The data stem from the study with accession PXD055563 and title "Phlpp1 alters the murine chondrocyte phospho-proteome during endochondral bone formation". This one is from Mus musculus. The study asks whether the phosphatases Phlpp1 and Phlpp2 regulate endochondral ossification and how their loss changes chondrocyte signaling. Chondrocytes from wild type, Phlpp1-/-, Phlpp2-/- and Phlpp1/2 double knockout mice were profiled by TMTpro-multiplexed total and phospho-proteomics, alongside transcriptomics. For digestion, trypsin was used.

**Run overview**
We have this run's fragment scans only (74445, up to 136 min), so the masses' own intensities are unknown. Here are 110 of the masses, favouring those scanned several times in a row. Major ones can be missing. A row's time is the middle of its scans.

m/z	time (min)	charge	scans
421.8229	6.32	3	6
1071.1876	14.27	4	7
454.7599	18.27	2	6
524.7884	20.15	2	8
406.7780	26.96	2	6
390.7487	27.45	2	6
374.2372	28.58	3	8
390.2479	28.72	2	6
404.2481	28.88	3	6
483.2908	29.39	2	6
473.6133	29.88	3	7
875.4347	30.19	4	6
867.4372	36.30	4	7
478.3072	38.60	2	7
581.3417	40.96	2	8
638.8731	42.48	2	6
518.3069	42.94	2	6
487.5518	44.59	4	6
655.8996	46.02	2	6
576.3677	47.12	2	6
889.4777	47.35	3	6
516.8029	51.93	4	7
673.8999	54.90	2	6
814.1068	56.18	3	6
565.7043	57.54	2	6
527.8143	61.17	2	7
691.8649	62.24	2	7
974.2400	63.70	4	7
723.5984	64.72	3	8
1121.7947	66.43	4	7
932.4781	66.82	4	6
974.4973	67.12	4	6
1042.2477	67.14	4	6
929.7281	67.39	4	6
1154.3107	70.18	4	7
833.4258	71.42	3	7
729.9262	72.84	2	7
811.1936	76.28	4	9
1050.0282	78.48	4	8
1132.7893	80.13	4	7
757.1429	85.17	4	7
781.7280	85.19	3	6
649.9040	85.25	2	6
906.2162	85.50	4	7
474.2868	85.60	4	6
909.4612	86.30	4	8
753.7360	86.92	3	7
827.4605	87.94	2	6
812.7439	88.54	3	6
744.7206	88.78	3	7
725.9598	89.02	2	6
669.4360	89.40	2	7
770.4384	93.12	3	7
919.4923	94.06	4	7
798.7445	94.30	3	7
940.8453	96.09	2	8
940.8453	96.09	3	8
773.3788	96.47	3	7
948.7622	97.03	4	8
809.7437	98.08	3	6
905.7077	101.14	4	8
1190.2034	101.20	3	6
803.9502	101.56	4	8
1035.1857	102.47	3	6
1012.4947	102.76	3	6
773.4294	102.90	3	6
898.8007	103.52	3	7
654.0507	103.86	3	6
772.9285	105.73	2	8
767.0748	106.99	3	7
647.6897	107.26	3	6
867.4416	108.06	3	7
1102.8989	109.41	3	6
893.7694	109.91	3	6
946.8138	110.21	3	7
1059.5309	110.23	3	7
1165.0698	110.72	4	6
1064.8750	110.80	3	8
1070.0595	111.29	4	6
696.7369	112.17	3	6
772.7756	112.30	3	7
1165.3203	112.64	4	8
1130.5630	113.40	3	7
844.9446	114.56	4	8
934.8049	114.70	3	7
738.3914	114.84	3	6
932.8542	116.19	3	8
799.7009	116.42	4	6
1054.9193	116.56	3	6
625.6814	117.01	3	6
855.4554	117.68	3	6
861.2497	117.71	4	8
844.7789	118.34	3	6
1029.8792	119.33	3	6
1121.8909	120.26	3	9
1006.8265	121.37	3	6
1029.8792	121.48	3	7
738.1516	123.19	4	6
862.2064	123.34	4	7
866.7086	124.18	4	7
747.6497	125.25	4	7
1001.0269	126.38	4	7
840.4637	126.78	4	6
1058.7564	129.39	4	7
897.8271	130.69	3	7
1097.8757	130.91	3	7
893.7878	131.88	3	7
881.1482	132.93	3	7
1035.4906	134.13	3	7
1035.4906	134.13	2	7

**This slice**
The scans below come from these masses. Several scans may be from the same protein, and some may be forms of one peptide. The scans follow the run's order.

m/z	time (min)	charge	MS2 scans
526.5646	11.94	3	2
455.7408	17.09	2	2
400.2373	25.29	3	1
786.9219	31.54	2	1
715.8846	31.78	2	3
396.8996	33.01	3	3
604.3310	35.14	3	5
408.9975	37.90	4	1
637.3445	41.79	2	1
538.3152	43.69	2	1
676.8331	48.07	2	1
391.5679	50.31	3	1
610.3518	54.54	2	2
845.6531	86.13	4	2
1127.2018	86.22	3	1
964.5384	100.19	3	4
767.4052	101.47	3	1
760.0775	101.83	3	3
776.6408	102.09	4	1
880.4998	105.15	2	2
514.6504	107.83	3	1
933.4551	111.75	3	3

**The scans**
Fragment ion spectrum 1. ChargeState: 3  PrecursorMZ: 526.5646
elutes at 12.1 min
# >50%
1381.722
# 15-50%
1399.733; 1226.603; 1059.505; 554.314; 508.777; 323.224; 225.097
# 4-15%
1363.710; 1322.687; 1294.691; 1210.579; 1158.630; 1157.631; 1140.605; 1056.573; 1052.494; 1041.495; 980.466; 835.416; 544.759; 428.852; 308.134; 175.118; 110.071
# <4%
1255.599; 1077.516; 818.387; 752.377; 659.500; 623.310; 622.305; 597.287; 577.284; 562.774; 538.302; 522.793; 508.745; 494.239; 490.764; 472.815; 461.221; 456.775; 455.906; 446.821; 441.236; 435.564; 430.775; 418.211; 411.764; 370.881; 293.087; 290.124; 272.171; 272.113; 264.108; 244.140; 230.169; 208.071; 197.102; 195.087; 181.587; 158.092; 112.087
Assignment: none found

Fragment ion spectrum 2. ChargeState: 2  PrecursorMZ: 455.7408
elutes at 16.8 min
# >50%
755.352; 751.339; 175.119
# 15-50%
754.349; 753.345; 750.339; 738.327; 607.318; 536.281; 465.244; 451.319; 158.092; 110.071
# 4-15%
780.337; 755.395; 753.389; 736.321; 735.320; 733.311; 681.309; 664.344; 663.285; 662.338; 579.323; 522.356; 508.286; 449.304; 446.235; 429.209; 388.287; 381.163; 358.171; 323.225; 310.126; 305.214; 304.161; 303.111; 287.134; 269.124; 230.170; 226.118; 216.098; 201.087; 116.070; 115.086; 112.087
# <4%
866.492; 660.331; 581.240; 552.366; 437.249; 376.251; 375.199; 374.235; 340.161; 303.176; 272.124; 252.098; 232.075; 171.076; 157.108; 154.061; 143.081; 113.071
Assignment: QPAAPAAER (prob. 95%)
From: Bromodomain PHD finger transcription factor (Bptf, A2A654)
Peak annotations: 175.12 y1+ | 536.28 b6+ | 465.24 b5+ | 158.09 y1-NH3+ | 607.32 b7+ | 446.24 y4+ | 112.09 Imm-R-NH3 | 287.13 y2-NH3+ | 429.21 y4-NH3+ | 508.29 a6+ | 358.17 y3-NH3+ | 579.32 a7+ | 304.16 y2+ | 226.12 b2+ | 157.11 y1-H2O+ | 375.20 y3+ | 437.25 a5+ | 272.12 AAE internal

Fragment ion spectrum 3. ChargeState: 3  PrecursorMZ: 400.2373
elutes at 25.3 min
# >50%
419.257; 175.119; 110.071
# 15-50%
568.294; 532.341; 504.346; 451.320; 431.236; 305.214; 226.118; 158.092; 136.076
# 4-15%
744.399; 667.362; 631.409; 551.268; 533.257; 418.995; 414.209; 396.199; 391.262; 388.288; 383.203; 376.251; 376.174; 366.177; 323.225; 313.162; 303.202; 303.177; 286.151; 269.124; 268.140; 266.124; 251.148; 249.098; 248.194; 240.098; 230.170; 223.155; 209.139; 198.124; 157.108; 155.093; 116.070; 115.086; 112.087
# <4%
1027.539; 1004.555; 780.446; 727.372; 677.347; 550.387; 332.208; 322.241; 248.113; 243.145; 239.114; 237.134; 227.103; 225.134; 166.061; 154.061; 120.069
Assignment: [TMTpro]-NIVHQQR (prob. 99%)
From: F-BAR and double SH3 domains protein 2 (Fchsd2, Q3USJ8)
Peak annotations: 419.26 b1+ | 110.07 Imm-H | 175.12 y1+ | 568.29 y4+ | 305.21 tag ion | 532.34 b2+ | 431.24 y3+ | 504.35 a2+ | 158.09 y1-NH3+ | 391.26 a1+ | 286.15 y2-NH3+ | 266.12 HQ internal | 303.18 y2+ | 667.36 y5+ | 551.27 y4-NH3+ | 414.21 y3-NH3+ | 112.09 Imm-R-NH3 | 157.11 y1-H2O+ | 631.41 b3+ | 209.14 VH-CO internal | 237.13 VH internal | 780.45 y6+

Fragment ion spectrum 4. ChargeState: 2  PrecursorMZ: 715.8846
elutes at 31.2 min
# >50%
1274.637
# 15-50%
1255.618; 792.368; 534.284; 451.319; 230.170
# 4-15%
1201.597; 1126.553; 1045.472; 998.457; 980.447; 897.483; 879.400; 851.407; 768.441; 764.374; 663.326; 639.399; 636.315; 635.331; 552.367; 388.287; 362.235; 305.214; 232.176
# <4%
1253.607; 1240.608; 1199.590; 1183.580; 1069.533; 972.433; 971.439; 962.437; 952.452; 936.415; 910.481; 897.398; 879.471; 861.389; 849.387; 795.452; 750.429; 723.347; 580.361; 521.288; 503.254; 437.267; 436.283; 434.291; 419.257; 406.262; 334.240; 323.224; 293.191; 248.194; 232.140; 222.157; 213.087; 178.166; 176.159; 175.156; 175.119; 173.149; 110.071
Assignment: [TMTpro]-TDDSQEK[TMTpro] (prob. 85%) / [TMTpro]-GEDGESTK[TMTpro] (prob. 5%)
The evidence is split between these peptides.
From: DNA replication licensing factor MCM3 (Mcm3, P25206)
Peak annotations for the first candidate: 451.32 y1+ | 305.21 tag ion | 980.45 b6+ | 851.41 b5+ | 636.32 b3+ | 952.45 a6+ | 962.44 b6-H2O+ | 795.45 y4+ | 521.29 b2+ | 406.26 b1+ | 723.35 b4+ | 580.36 y2+ | 434.29 y1-NH3+ | 910.48 y5+

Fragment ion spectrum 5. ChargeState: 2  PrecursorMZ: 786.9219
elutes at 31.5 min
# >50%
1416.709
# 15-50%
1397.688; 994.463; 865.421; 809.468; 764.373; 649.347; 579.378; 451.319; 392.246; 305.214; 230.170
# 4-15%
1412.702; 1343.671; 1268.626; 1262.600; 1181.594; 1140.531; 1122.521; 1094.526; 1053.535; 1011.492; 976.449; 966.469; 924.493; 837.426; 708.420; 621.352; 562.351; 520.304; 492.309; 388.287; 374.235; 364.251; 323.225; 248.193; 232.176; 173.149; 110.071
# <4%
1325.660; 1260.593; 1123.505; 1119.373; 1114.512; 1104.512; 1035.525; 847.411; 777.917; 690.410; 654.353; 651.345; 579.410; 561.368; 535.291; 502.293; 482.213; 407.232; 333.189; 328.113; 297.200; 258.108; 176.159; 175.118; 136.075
Assignment: [TMTpro]-SQEDTEQK[TMTpro] (prob. 99%)
From: DNA replication licensing factor MCM3 (Mcm3, P25206)
Peak annotations: 764.37 b4+ | 451.32 y1+ | 305.21 tag ion | 994.46 b6+ | 809.47 y4+ | 392.25 b1+ | 579.38 y2+ | 649.35 b3+ | 865.42 b5+ | 1122.52 b7+ | 520.30 b2+ | 924.49 y5+ | 708.42 y3+ | 364.25 a1+ | 621.35 a3+ | 492.31 a2+ | 562.35 y2-NH3+ | 1053.54 y6+ | 966.47 a6+ | 976.45 b6-H2O+ | 837.43 a5+ | 1181.59 y7+ | 1094.53 a7+ | 258.11 QE internal | 690.41 y3-H2O+ | 847.41 b5-H2O+ | 502.29 b2-H2O+ | 561.37 y2-H2O+ | 1104.51 b7-H2O+ | 777.92 parent-H2O++ | 1035.53 y6-H2O+

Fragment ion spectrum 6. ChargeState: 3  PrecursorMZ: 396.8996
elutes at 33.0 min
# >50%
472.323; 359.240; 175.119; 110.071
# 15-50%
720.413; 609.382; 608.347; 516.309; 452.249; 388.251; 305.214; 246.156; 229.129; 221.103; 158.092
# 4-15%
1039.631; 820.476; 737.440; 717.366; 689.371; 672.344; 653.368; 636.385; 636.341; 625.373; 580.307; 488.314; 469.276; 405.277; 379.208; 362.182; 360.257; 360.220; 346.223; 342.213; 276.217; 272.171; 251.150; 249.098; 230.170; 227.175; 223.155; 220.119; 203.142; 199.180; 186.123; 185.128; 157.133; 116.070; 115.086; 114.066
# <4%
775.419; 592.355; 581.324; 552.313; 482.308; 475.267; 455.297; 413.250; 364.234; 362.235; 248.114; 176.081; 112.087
Assignment: [TMTpro]-M[Oxidation]QHLIAR (prob. 99%)
From: Pyruvate kinase PKM (Pkm, P52480)
Peak annotations: 110.07 Imm-H | 472.32 y4+ | 359.24 y3+ | 175.12 y1+ | 609.38 y5+ | 516.31 b2-CH4SO+ | 229.13 y2-NH3+ | 246.16 y2+ | 305.21 tag ion | 452.25 b1+ | 158.09 y1-NH3+ | 720.41 y6-NH3+ | 737.44 y6+ | 199.18 LI-CO internal | 251.15 HL internal | 689.37 a3+ | 580.31 b2+ | 223.16 HL-CO internal | 653.37 b3-CH4SO+ | 342.21 y3-NH3+ | 227.18 LI internal | 717.37 b3+ | 185.13 IA internal | 157.13 IA-CO internal | 379.21 QHL internal | 552.31 a2+ | 455.30 y4-NH3+ | 364.23 HLI internal | 112.09 Imm-R-NH3 | 592.36 y5-NH3+

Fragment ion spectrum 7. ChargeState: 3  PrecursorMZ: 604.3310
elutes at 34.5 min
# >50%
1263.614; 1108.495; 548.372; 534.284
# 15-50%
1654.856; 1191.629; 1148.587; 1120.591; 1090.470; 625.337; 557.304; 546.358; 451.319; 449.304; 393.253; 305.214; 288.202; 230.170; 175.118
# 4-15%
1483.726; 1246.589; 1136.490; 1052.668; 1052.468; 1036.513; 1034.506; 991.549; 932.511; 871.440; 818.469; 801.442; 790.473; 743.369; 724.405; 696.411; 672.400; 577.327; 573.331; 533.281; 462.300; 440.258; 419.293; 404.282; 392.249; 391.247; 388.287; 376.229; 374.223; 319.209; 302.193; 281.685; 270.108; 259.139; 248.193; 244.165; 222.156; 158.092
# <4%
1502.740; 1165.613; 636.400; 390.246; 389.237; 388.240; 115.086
Assignment: [TMTpro]-REVENSEDPK[TMTpro] (prob. 99%)
From: Vinculin (Vcl, Q64727)
Peak annotations: 1263.61 b8+ | 548.37 y2+ | 451.32 y1+ | 1120.59 a7+ | 1148.59 b7+ | 305.21 tag ion | 672.40 b3-NH3+ | 573.33 b2-NH3+ | 801.44 b4-NH3+ | 1246.59 b8-NH3+ | 818.47 b4+ | 932.51 b5+ | 790.47 a4+

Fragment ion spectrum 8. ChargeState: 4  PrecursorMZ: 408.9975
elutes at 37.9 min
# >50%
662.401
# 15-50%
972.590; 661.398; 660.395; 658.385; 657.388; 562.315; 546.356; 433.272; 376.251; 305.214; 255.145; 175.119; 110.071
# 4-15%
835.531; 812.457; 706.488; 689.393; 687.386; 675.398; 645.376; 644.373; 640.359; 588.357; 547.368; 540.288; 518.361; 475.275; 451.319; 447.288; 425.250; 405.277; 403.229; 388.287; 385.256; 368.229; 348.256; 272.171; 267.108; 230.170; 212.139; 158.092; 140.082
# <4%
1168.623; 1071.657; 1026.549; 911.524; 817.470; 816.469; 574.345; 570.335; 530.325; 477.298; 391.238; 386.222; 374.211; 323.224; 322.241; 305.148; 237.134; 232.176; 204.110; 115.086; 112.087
Assignment: [TMTpro]-AADVHEVRK[TMTpro] (prob. 99%)
From: Pyruvate kinase PKM (Pkm, P52480)
Peak annotations: 562.32 b3+ | 110.07 Imm-H | 376.25 b1+ | 305.21 tag ion | 972.59 y5+ | 451.32 y1+ | 447.29 b2+ | 835.53 y4+ | 706.49 y3+ | 348.26 a1+ | 1071.66 y6+ | 1026.55 b7+ | 112.09 Imm-R-NH3

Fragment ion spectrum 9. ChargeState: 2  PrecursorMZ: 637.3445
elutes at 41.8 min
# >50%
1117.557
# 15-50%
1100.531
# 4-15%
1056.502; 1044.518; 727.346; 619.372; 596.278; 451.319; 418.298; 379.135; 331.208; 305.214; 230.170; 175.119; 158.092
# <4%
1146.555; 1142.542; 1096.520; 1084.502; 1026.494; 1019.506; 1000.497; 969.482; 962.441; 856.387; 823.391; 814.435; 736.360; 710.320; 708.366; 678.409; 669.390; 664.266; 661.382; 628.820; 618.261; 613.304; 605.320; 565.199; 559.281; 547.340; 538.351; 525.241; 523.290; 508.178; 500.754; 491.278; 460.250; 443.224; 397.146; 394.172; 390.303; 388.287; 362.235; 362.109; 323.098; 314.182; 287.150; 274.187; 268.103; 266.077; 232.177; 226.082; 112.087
Assignment: [TMTpro]-IENH[Oxidation]EGVR (prob. 90%)
From: Pyruvate kinase PKM (Pkm, P52480)
Peak annotations: 175.12 y1+ | 331.21 y3+ | 305.21 tag ion | 727.35 y6+ | 418.30 b1+ | 596.28 y5-NH3+ | 379.14 ENH[Oxidation]-H2O internal | 158.09 y1-NH3+ | 390.30 a1+ | 710.32 y6-NH3+ | 856.39 y7+ | 547.34 b2+ | 460.25 y4+ | 1000.50 b6+ | 661.38 b3+ | 814.44 b4+ | 443.22 y4-NH3+ | 314.18 y3-NH3+ | 500.75 b6++ | 112.09 Imm-R-NH3 | 397.15 ENH[Oxidation] internal | 274.19 y2+ | 613.30 y5+

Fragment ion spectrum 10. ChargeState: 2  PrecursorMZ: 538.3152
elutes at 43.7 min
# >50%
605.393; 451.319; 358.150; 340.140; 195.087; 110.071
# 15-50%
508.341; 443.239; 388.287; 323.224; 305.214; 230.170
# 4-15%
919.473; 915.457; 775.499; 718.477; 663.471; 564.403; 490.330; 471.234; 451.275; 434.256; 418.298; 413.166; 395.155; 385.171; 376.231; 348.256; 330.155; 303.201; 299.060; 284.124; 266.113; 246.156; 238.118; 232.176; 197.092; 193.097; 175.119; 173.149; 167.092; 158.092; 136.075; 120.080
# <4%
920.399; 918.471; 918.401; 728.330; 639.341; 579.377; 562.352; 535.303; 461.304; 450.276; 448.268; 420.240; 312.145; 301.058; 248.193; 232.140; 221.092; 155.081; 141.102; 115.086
Assignment: HGYIPGK[TMTpro] (prob. 95%)
From: Coronin-1C (Coro1c, Q9WUM4)
Peak annotations: 605.39 y3+ | 358.15 b3+ | 340.14 b3-H2O+ | 195.09 b2+ | 110.07 Imm-H | 451.32 y1+ | 305.21 tag ion | 508.34 y2+ | 443.24 a4+ | 471.23 b4+ | 136.08 Imm-Y | 167.09 a2+ | 718.48 y4+ | 330.16 a3+ | 193.10 GY-CO internal | 490.33 y2-H2O+ | 221.09 GY internal | 155.08 PG internal

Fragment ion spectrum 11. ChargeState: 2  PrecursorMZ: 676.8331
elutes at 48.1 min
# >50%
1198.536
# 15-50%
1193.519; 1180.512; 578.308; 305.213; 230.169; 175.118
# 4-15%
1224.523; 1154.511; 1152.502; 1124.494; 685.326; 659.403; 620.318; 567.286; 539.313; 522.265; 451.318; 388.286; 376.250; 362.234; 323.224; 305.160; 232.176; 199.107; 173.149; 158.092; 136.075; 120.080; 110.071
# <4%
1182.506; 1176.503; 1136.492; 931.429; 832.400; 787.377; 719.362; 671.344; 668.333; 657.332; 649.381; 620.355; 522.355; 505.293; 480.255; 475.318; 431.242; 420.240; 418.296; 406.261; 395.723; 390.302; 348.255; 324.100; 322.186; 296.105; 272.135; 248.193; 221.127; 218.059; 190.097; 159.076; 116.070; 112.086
Assignment: [TMTpro]-GC[Carbamidomethyl]YTSGTFR (prob. 99%)
From: DNA replication licensing factor MCM3 (Mcm3, P25206)
Peak annotations: 175.12 y1+ | 305.21 tag ion | 120.08 Imm-F | 136.08 Imm-Y | 305.16 y2-NH3+ | 522.27 b2+ | 158.09 y1-NH3+ | 362.23 b1+ | 567.29 y5+ | 685.33 b3+ | 657.33 a3+ | 322.19 y2+ | 668.33 y6+ | 480.26 y4+ | 112.09 Imm-R-NH3

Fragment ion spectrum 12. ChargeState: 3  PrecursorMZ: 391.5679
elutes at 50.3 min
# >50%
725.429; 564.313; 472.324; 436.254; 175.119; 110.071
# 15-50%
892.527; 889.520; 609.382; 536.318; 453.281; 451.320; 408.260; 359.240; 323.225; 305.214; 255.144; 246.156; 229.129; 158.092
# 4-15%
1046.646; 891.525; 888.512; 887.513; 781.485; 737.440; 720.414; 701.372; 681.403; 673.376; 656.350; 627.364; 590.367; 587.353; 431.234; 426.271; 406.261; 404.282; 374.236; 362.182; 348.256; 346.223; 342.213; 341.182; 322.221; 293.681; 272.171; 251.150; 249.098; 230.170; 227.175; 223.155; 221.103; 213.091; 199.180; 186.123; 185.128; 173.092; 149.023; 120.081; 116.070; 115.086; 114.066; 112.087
Relative to scan 6, this peptide measures about 16.00 Da lighter. The peaks in common include scan 6's y1+, y2+, y3+, y4+, y5+ and y6+. Shifted by that mass: that scan's b1+ to 436.25, b2+ to 564.31, b3+ to 701.37.
Assignment: [TMTpro]-MQHLIAR (prob. 99%)
From: Pyruvate kinase PKM (Pkm, P52480)
Peak annotations: 110.07 Imm-H | 436.25 b1+ | 472.32 y4+ | 175.12 y1+ | 564.31 b2+ | 305.21 tag ion | 359.24 y3+ | 408.26 a1+ | 609.38 y5+ | 229.13 y2-NH3+ | 536.32 a2+ | 158.09 y1-NH3+ | 246.16 y2+ | 199.18 LI-CO internal | 251.15 HL internal | 223.16 HL-CO internal | 720.41 y6-NH3+ | 737.44 y6+ | 701.37 b3+ | 227.18 LI internal | 342.21 y3-NH3+ | 673.38 a3+ | 112.09 Imm-R-NH3 | 185.13 IA internal

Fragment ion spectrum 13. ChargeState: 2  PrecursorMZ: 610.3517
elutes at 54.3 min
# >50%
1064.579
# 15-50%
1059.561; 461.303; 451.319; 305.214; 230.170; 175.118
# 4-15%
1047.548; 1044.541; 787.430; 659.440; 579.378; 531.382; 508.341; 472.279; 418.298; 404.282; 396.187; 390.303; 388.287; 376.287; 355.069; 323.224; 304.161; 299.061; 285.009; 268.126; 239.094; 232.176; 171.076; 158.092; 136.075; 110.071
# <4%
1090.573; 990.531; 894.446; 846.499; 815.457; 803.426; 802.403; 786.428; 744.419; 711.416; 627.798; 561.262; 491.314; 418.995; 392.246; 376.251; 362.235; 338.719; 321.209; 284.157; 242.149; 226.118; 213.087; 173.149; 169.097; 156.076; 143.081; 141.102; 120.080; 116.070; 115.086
Assignment: [TMTpro]-LLQQEER (prob. 80%) / [TMTpro]-LQLEQER (prob. 10%)
The evidence is split between these peptides.
From: Nucleolar protein 10 (Nol10, Q5RJG1), if the peptide is right
Peak annotations for the first candidate: 175.12 y1+ | 305.21 tag ion | 304.16 y2+ | 418.30 b1+ | 531.38 b2+ | 659.44 b3+ | 158.09 y1-NH3+ | 390.30 a1+ | 802.40 y6+ | 561.26 y4+

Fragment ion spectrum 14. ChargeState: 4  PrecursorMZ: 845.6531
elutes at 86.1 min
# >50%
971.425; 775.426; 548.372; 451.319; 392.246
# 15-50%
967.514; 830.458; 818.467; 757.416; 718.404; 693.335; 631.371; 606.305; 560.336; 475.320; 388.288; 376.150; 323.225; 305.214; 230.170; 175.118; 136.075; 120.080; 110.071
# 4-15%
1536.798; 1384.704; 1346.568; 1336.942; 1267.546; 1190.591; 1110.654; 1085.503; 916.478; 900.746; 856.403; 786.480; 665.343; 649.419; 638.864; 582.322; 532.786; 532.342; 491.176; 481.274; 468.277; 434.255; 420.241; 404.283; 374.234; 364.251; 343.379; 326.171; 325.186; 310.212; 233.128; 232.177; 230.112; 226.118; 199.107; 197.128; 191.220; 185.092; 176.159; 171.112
Assignment: [TMTpro]-DGESYDPYDFSEAETQMPQVHTPK[TMTpro] (prob. 90%)
From: DNA replication licensing factor MCM3 (Mcm3, P25206)
Peak annotations: 971.43 b6+ | 392.25 a1+ | 548.37 y2+ | 451.32 y1+ | 376.15 YDP internal | 136.08 Imm-Y | 305.21 tag ion | 110.07 Imm-H | 120.08 Imm-F | 693.34 b4+ | 606.31 b3+ | 649.42 y3+ | 226.12 PQ internal | 665.34 a4+ | 420.24 b1+ | 1346.57 b9+ | 786.48 y4+ | 856.40 b5+ | 1110.65 y7+ | 325.19 PQV internal | 230.11 TQ internal | 199.11 TP internal | 491.18 DPYD internal | 171.11 TP-CO internal

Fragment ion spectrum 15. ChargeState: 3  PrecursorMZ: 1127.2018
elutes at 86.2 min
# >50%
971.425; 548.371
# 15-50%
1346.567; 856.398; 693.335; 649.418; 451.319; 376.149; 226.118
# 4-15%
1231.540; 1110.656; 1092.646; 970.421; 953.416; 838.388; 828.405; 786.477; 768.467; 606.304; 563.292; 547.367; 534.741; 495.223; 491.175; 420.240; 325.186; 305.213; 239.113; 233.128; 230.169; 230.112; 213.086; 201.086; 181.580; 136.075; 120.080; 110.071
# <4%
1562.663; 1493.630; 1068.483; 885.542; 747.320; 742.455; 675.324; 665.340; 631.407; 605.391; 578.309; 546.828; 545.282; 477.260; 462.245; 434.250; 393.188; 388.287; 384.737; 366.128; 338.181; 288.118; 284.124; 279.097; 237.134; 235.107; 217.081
Same neutral mass as scan 14, at another charge and at about the same time. Recurring here: that scan's b5+, b6+, b9+, y1+, y2+, y3+, y4+ and y7+.
Assignment: [TMTpro]-DGESYDPYDFSEAETQMPQVHTPK[TMTpro] (prob. 99%)
From: DNA replication licensing factor MCM3 (Mcm3, P25206)
Peak annotations: 971.43 b6+ | 548.37 y2+ | 376.15 YDP internal | 1346.57 b9+ | 649.42 y3+ | 693.34 b4+ | 226.12 PQ internal | 451.32 y1+ | 856.40 b5+ | 1110.66 y7+ | 606.30 b3+ | 420.24 b1+ | 786.48 y4+ | 325.19 PQV internal | 768.47 y4-H2O+ | 953.42 b6-H2O+ | 1231.54 b8+ | 305.21 tag ion | 136.08 Imm-Y | 120.08 Imm-F | 110.07 Imm-H | 491.18 DPYD internal | 239.11 HT internal | 201.09 EA internal | 1092.65 y7-H2O+ | 563.29 PQVHT internal | 213.09 DP internal | 230.11 TQ internal | 828.41 a5+ | 838.39 b5-H2O+ | 477.26 b2+ | 462.25 PQVH internal | 578.31 a3+ | 237.13 VH internal | 288.12 SEA internal | 384.74 y4-H2O++ | 217.08 ES internal | 1493.63 b10+ | 675.32 b4-H2O+ | 1068.48 b7+ | 235.11 FS internal | 338.18 VHT internal | 546.83 y7-H2O++ | 665.34 a4+ | 631.41 y3-H2O+ | 279.10 YD internal | 885.54 y5+ | 1562.66 b11-H2O+ | 366.13 SYD internal

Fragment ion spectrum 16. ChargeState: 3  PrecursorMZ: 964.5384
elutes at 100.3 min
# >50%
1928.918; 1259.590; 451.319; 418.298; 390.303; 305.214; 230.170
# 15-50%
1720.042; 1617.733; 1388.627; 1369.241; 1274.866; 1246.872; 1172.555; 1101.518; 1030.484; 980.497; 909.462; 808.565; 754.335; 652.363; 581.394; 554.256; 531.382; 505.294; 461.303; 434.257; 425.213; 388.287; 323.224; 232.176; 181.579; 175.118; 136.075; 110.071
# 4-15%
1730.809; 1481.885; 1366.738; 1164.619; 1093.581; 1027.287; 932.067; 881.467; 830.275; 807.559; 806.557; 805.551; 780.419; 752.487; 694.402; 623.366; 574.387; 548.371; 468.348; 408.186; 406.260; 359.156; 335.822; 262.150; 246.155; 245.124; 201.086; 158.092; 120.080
Assignment: [TMTpro]-IIK[TMTpro]PTLTQESAAYIAEEYSR (prob. 99%)
From: DNA replication licensing factor MCM3 (Mcm3, P25206)
Peak annotations: 418.30 b1+ | 305.21 tag ion | 1928.92 y17+ | 1259.59 y11+ | 390.30 a1+ | 1617.73 y14+ | 175.12 y1+ | 1388.63 y12+ | 1030.48 y8+ | 531.38 b2+ | 1172.56 y10+ | 1274.87 b6+ | 136.08 Imm-Y | 754.34 y6+ | 1246.87 a6+ | 425.21 y3+ | 581.39 b5++ | 1101.52 y9+ | 554.26 y4+ | 1720.04 b10+ | 201.09 AE internal | 158.09 y1-NH3+ | 1730.81 y15+ | 752.49 b8++ | 245.12 y2-NH3+ | 262.15 y2+ | 359.16 TQE internal | 408.19 y3-NH3+

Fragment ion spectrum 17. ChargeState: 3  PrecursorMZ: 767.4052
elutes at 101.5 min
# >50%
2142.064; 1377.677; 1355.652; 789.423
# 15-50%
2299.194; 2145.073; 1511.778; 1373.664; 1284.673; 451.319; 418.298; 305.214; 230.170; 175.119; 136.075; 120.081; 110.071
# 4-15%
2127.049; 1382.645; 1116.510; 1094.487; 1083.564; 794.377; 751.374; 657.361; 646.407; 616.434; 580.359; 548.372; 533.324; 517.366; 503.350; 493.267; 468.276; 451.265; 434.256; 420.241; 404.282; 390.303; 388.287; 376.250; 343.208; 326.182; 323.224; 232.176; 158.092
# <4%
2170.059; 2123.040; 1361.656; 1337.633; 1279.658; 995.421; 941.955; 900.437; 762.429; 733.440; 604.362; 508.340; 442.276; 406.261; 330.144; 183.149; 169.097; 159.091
Assignment: [TMTpro]-LVQAAQMLQSDPYSVPAR, carrying a sodium ion in place of a proton (+21.982 Da) at an undetermined site (prob. 40%)
From: Vinculin (Vcl, Q64727), if the peptide is right
Peak annotations: 789.42 y7+ | 305.21 tag ion | 175.12 y1+ | 1511.78 b11+ | 418.30 b1+ | 136.08 Imm-Y | 326.18 y3-NH3+ | 343.21 y3+ | 390.30 a1+ | 158.09 y1-NH3+ | 517.37 b2+ | 941.96 y17++ | 442.28 y4+

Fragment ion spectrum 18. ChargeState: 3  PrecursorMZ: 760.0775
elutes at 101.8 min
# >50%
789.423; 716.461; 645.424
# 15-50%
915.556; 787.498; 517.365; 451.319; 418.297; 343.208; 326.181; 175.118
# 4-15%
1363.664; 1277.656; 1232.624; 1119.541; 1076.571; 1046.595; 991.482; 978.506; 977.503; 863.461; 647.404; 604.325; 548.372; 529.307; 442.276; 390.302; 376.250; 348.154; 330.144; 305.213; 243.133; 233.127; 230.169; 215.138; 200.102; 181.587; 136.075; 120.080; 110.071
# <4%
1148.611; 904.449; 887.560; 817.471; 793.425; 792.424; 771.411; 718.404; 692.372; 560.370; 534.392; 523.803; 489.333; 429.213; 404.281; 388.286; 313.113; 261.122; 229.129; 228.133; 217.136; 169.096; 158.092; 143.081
Assignment: [TMTpro]-LVQAAQMLQSDPYSVPAR (prob. 99%)
From: Vinculin (Vcl, Q64727)
Peak annotations: 789.42 y7+ | 645.42 b3+ | 716.46 b4+ | 787.50 b5+ | 517.37 b2+ | 343.21 y3+ | 418.30 b1+ | 915.56 b6+ | 175.12 y1+ | 326.18 y3-NH3+ | 305.21 tag ion | 330.14 PYS-H2O internal | 991.48 y9+ | 1119.54 y10+ | 390.30 a1+ | 136.08 Imm-Y | 1232.62 y11+ | 233.13 PY-CO internal | 348.15 PYS internal | 200.10 QA internal | 1046.60 b7+ | 442.28 y4+ | 1363.66 y12+ | 529.31 y5+ | 158.09 y1-NH3+ | 261.12 PY internal | 904.45 y8+ | 143.08 AA internal | 169.10 PA internal | 771.41 y7-H2O+ | 228.13 VQ internal | 692.37 y6+ | 887.56 a6+ | 229.13 y2-NH3+

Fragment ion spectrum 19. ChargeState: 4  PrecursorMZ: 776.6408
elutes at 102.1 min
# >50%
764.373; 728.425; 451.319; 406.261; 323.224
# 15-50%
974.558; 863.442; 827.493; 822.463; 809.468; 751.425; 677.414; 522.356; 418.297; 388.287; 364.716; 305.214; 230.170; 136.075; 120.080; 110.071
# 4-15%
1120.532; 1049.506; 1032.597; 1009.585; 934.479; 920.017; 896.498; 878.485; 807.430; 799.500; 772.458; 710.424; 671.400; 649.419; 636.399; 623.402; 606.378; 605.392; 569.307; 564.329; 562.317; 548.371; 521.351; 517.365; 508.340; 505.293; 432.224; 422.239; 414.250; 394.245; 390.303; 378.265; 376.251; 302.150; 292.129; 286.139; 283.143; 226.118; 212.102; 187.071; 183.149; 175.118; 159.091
Assignment: [TMTpro]-AEGSDVAN[Deamidated]AVLDGADC[Carbamidomethyl]IMLSGETAK[TMTpro] (prob. 98%)
From: Pyruvate kinase PKM (Pkm, P52480)
Peak annotations: 764.37 b5+ | 451.32 y1+ | 305.21 tag ion | 863.44 b6+ | 522.36 y2+ | 809.47 y5+ | 934.48 b7+ | 376.25 b1+ | 623.40 y3+ | 896.50 y6+ | 505.29 b2+ | 605.39 y3-H2O+ | 1009.59 y7+ | 606.38 y3-NH3+ | 878.49 y6-H2O+ | 1120.53 b9+ | 286.14 DVA internal | 562.32 b3+ | 1049.51 b8+

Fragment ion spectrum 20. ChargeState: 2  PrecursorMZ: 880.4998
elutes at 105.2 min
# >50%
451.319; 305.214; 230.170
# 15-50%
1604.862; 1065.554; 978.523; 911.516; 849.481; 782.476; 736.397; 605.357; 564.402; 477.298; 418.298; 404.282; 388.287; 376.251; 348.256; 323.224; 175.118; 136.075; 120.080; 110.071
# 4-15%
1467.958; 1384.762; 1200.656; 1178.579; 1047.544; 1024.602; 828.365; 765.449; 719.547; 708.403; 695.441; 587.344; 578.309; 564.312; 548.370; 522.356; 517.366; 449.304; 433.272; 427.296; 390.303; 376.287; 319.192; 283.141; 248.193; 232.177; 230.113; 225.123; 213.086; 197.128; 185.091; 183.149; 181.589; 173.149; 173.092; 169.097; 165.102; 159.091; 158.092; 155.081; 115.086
Assignment: [TMTpro]-ATQMLESMIK[TMTpro] (prob. 99%)
From: Pyruvate kinase PKM (Pkm, P52480)
Peak annotations: 451.32 y1+ | 305.21 tag ion | 376.25 b1+ | 605.36 b3+ | 736.40 b4+ | 348.26 a1+ | 978.52 b6+ | 1065.55 b7+ | 564.40 y2+ | 477.30 b2+ | 849.48 b5+ | 911.52 y5+ | 782.48 y4+ | 765.45 y4-NH3+ | 1047.54 b7-H2O+ | 708.40 a4+ | 449.30 a2+ | 230.11 TQ internal | 1024.60 y6+ | 1178.58 b8-H2O+ | 587.34 b3-H2O+ | 695.44 y3+

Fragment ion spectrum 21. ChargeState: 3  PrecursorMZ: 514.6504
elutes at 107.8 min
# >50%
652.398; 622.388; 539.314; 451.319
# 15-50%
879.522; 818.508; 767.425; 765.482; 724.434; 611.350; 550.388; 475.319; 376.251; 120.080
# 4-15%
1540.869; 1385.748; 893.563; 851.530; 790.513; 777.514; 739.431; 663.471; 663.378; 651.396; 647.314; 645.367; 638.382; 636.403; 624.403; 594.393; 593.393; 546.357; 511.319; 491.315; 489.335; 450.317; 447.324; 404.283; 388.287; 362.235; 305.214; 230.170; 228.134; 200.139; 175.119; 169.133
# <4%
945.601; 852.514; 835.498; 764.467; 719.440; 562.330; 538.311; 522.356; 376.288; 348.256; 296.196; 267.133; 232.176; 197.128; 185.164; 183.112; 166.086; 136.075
Assignment: [TMTpro]-GIFPVLC[Carbamidomethyl]K[TMTpro] (prob. 99%)
From: Pyruvate kinase PKM (Pkm, P52480)
Peak annotations: 451.32 y1+ | 622.39 b3+ | 120.08 Imm-F | 475.32 b2+ | 611.35 y2+ | 724.43 y3+ | 818.51 b5+ | 305.21 tag ion | 594.39 a3+ | 447.32 a2+ | 362.24 b1+ | 790.51 a5+ | 719.44 b4+

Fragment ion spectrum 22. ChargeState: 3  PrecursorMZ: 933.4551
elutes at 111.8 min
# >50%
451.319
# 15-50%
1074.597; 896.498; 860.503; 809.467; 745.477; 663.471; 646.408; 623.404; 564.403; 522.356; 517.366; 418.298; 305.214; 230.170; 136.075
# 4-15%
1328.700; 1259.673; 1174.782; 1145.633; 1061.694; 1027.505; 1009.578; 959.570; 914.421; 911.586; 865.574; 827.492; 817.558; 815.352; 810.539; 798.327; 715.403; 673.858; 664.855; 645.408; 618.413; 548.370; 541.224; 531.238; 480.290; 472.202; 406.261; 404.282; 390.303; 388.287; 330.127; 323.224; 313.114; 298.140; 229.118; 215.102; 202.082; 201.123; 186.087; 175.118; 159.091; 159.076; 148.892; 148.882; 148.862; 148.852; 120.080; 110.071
Compared with scan 19, the neutral mass is about 305.19 Da lighter. Shared peaks include that scan's y1+, y2+, y3+, y5+, y6+ and y7+. Shifted by that mass: scan 19's b9+ to 815.35.
Assignment: AEGSDVANAVLDGADC[Carbamidomethyl]IMLSGETAK[TMTpro] (prob. 90%)
From: Pyruvate kinase PKM (Pkm, P52480)
Peak annotations: 451.32 y1+ | 305.21 tag ion | 623.40 y3+ | 896.50 y6+ | 522.36 y2+ | 809.47 y5+ | 914.42 b10+ | 815.35 b9+ | 541.22 b6-H2O+ | 798.33 b9-NH3+ | 1009.58 y7+ | 1027.51 b11+

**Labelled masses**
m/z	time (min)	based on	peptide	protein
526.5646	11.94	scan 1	unassigned	-
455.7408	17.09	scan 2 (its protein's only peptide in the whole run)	QPAAPAAER	Bptf (rests on one peptide)
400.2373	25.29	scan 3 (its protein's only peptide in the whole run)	[TMTpro]-NIVHQQR	Fchsd2 (rests on one peptide)
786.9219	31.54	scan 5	[TMTpro]-SQEDTEQK[TMTpro]	Mcm3
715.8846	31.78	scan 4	[TMTpro]-TDDSQEK[TMTpro]	Mcm3
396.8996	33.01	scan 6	[TMTpro]-M[Oxidation]QHLIAR	Pkm
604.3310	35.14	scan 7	[TMTpro]-REVENSEDPK[TMTpro]	Vcl
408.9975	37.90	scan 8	[TMTpro]-AADVHEVRK[TMTpro]	Pkm
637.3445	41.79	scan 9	[TMTpro]-IENH[Oxidation]EGVR	Pkm
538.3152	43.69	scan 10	HGYIPGK[TMTpro]	Coro1c
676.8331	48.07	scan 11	[TMTpro]-GC[Carbamidomethyl]YTSGTFR	Mcm3
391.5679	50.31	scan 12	[TMTpro]-MQHLIAR	Pkm
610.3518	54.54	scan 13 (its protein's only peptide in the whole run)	[TMTpro]-LLQQEER (uncertain)	Nol10, if the peptide is right (rests on one peptide)
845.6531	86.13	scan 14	[TMTpro]-DGESYDPYDFSEAETQMPQVHTPK[TMTpro]	Mcm3
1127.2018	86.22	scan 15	[TMTpro]-DGESYDPYDFSEAETQMPQVHTPK[TMTpro]	Mcm3
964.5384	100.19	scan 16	[TMTpro]-IIK[TMTpro]PTLTQESAAYIAEEYSR	Mcm3
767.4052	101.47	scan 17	[TMTpro]-LVQAAQMLQSDPYSVPAR + a sodium ion in place of a proton (+21.982 Da) (site open) (only a guess)	Vcl, if the peptide is right
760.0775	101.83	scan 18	[TMTpro]-LVQAAQMLQSDPYSVPAR	Vcl
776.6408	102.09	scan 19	[TMTpro]-AEGSDVAN[Deamidated]AVLDGADC[Carbamidomethyl]IMLSGETAK[TMTpro]	Pkm
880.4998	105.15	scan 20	[TMTpro]-ATQMLESMIK[TMTpro]	Pkm
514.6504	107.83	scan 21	[TMTpro]-GIFPVLC[Carbamidomethyl]K[TMTpro]	Pkm
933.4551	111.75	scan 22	AEGSDVANAVLDGADC[Carbamidomethyl]IMLSGETAK[TMTpro]	Pkm

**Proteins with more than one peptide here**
- Scans 4, 5, 11, 14, 15 and 16: 5 peptides of DNA replication licensing factor MCM3 (Mcm3, P25206). These scans cover residues 249-257, 577-596, 681-688 and 698-728 of its 812 residues.
- Scans 6, 8, 9, 12, 19, 20, 21 and 22: 6 peptides of Pyruvate kinase PKM (Pkm, P52480). These scans cover residues 248-256, 271-278, 327-336, 343-367, 377-383 and 468-475 of its 531 residues.
- Scans 7 and 18: 2 peptides of Vinculin (Vcl, Q64727). These scans cover residues 88-105 and 769-778 of its 1066 residues. Scan 17 may belong here too.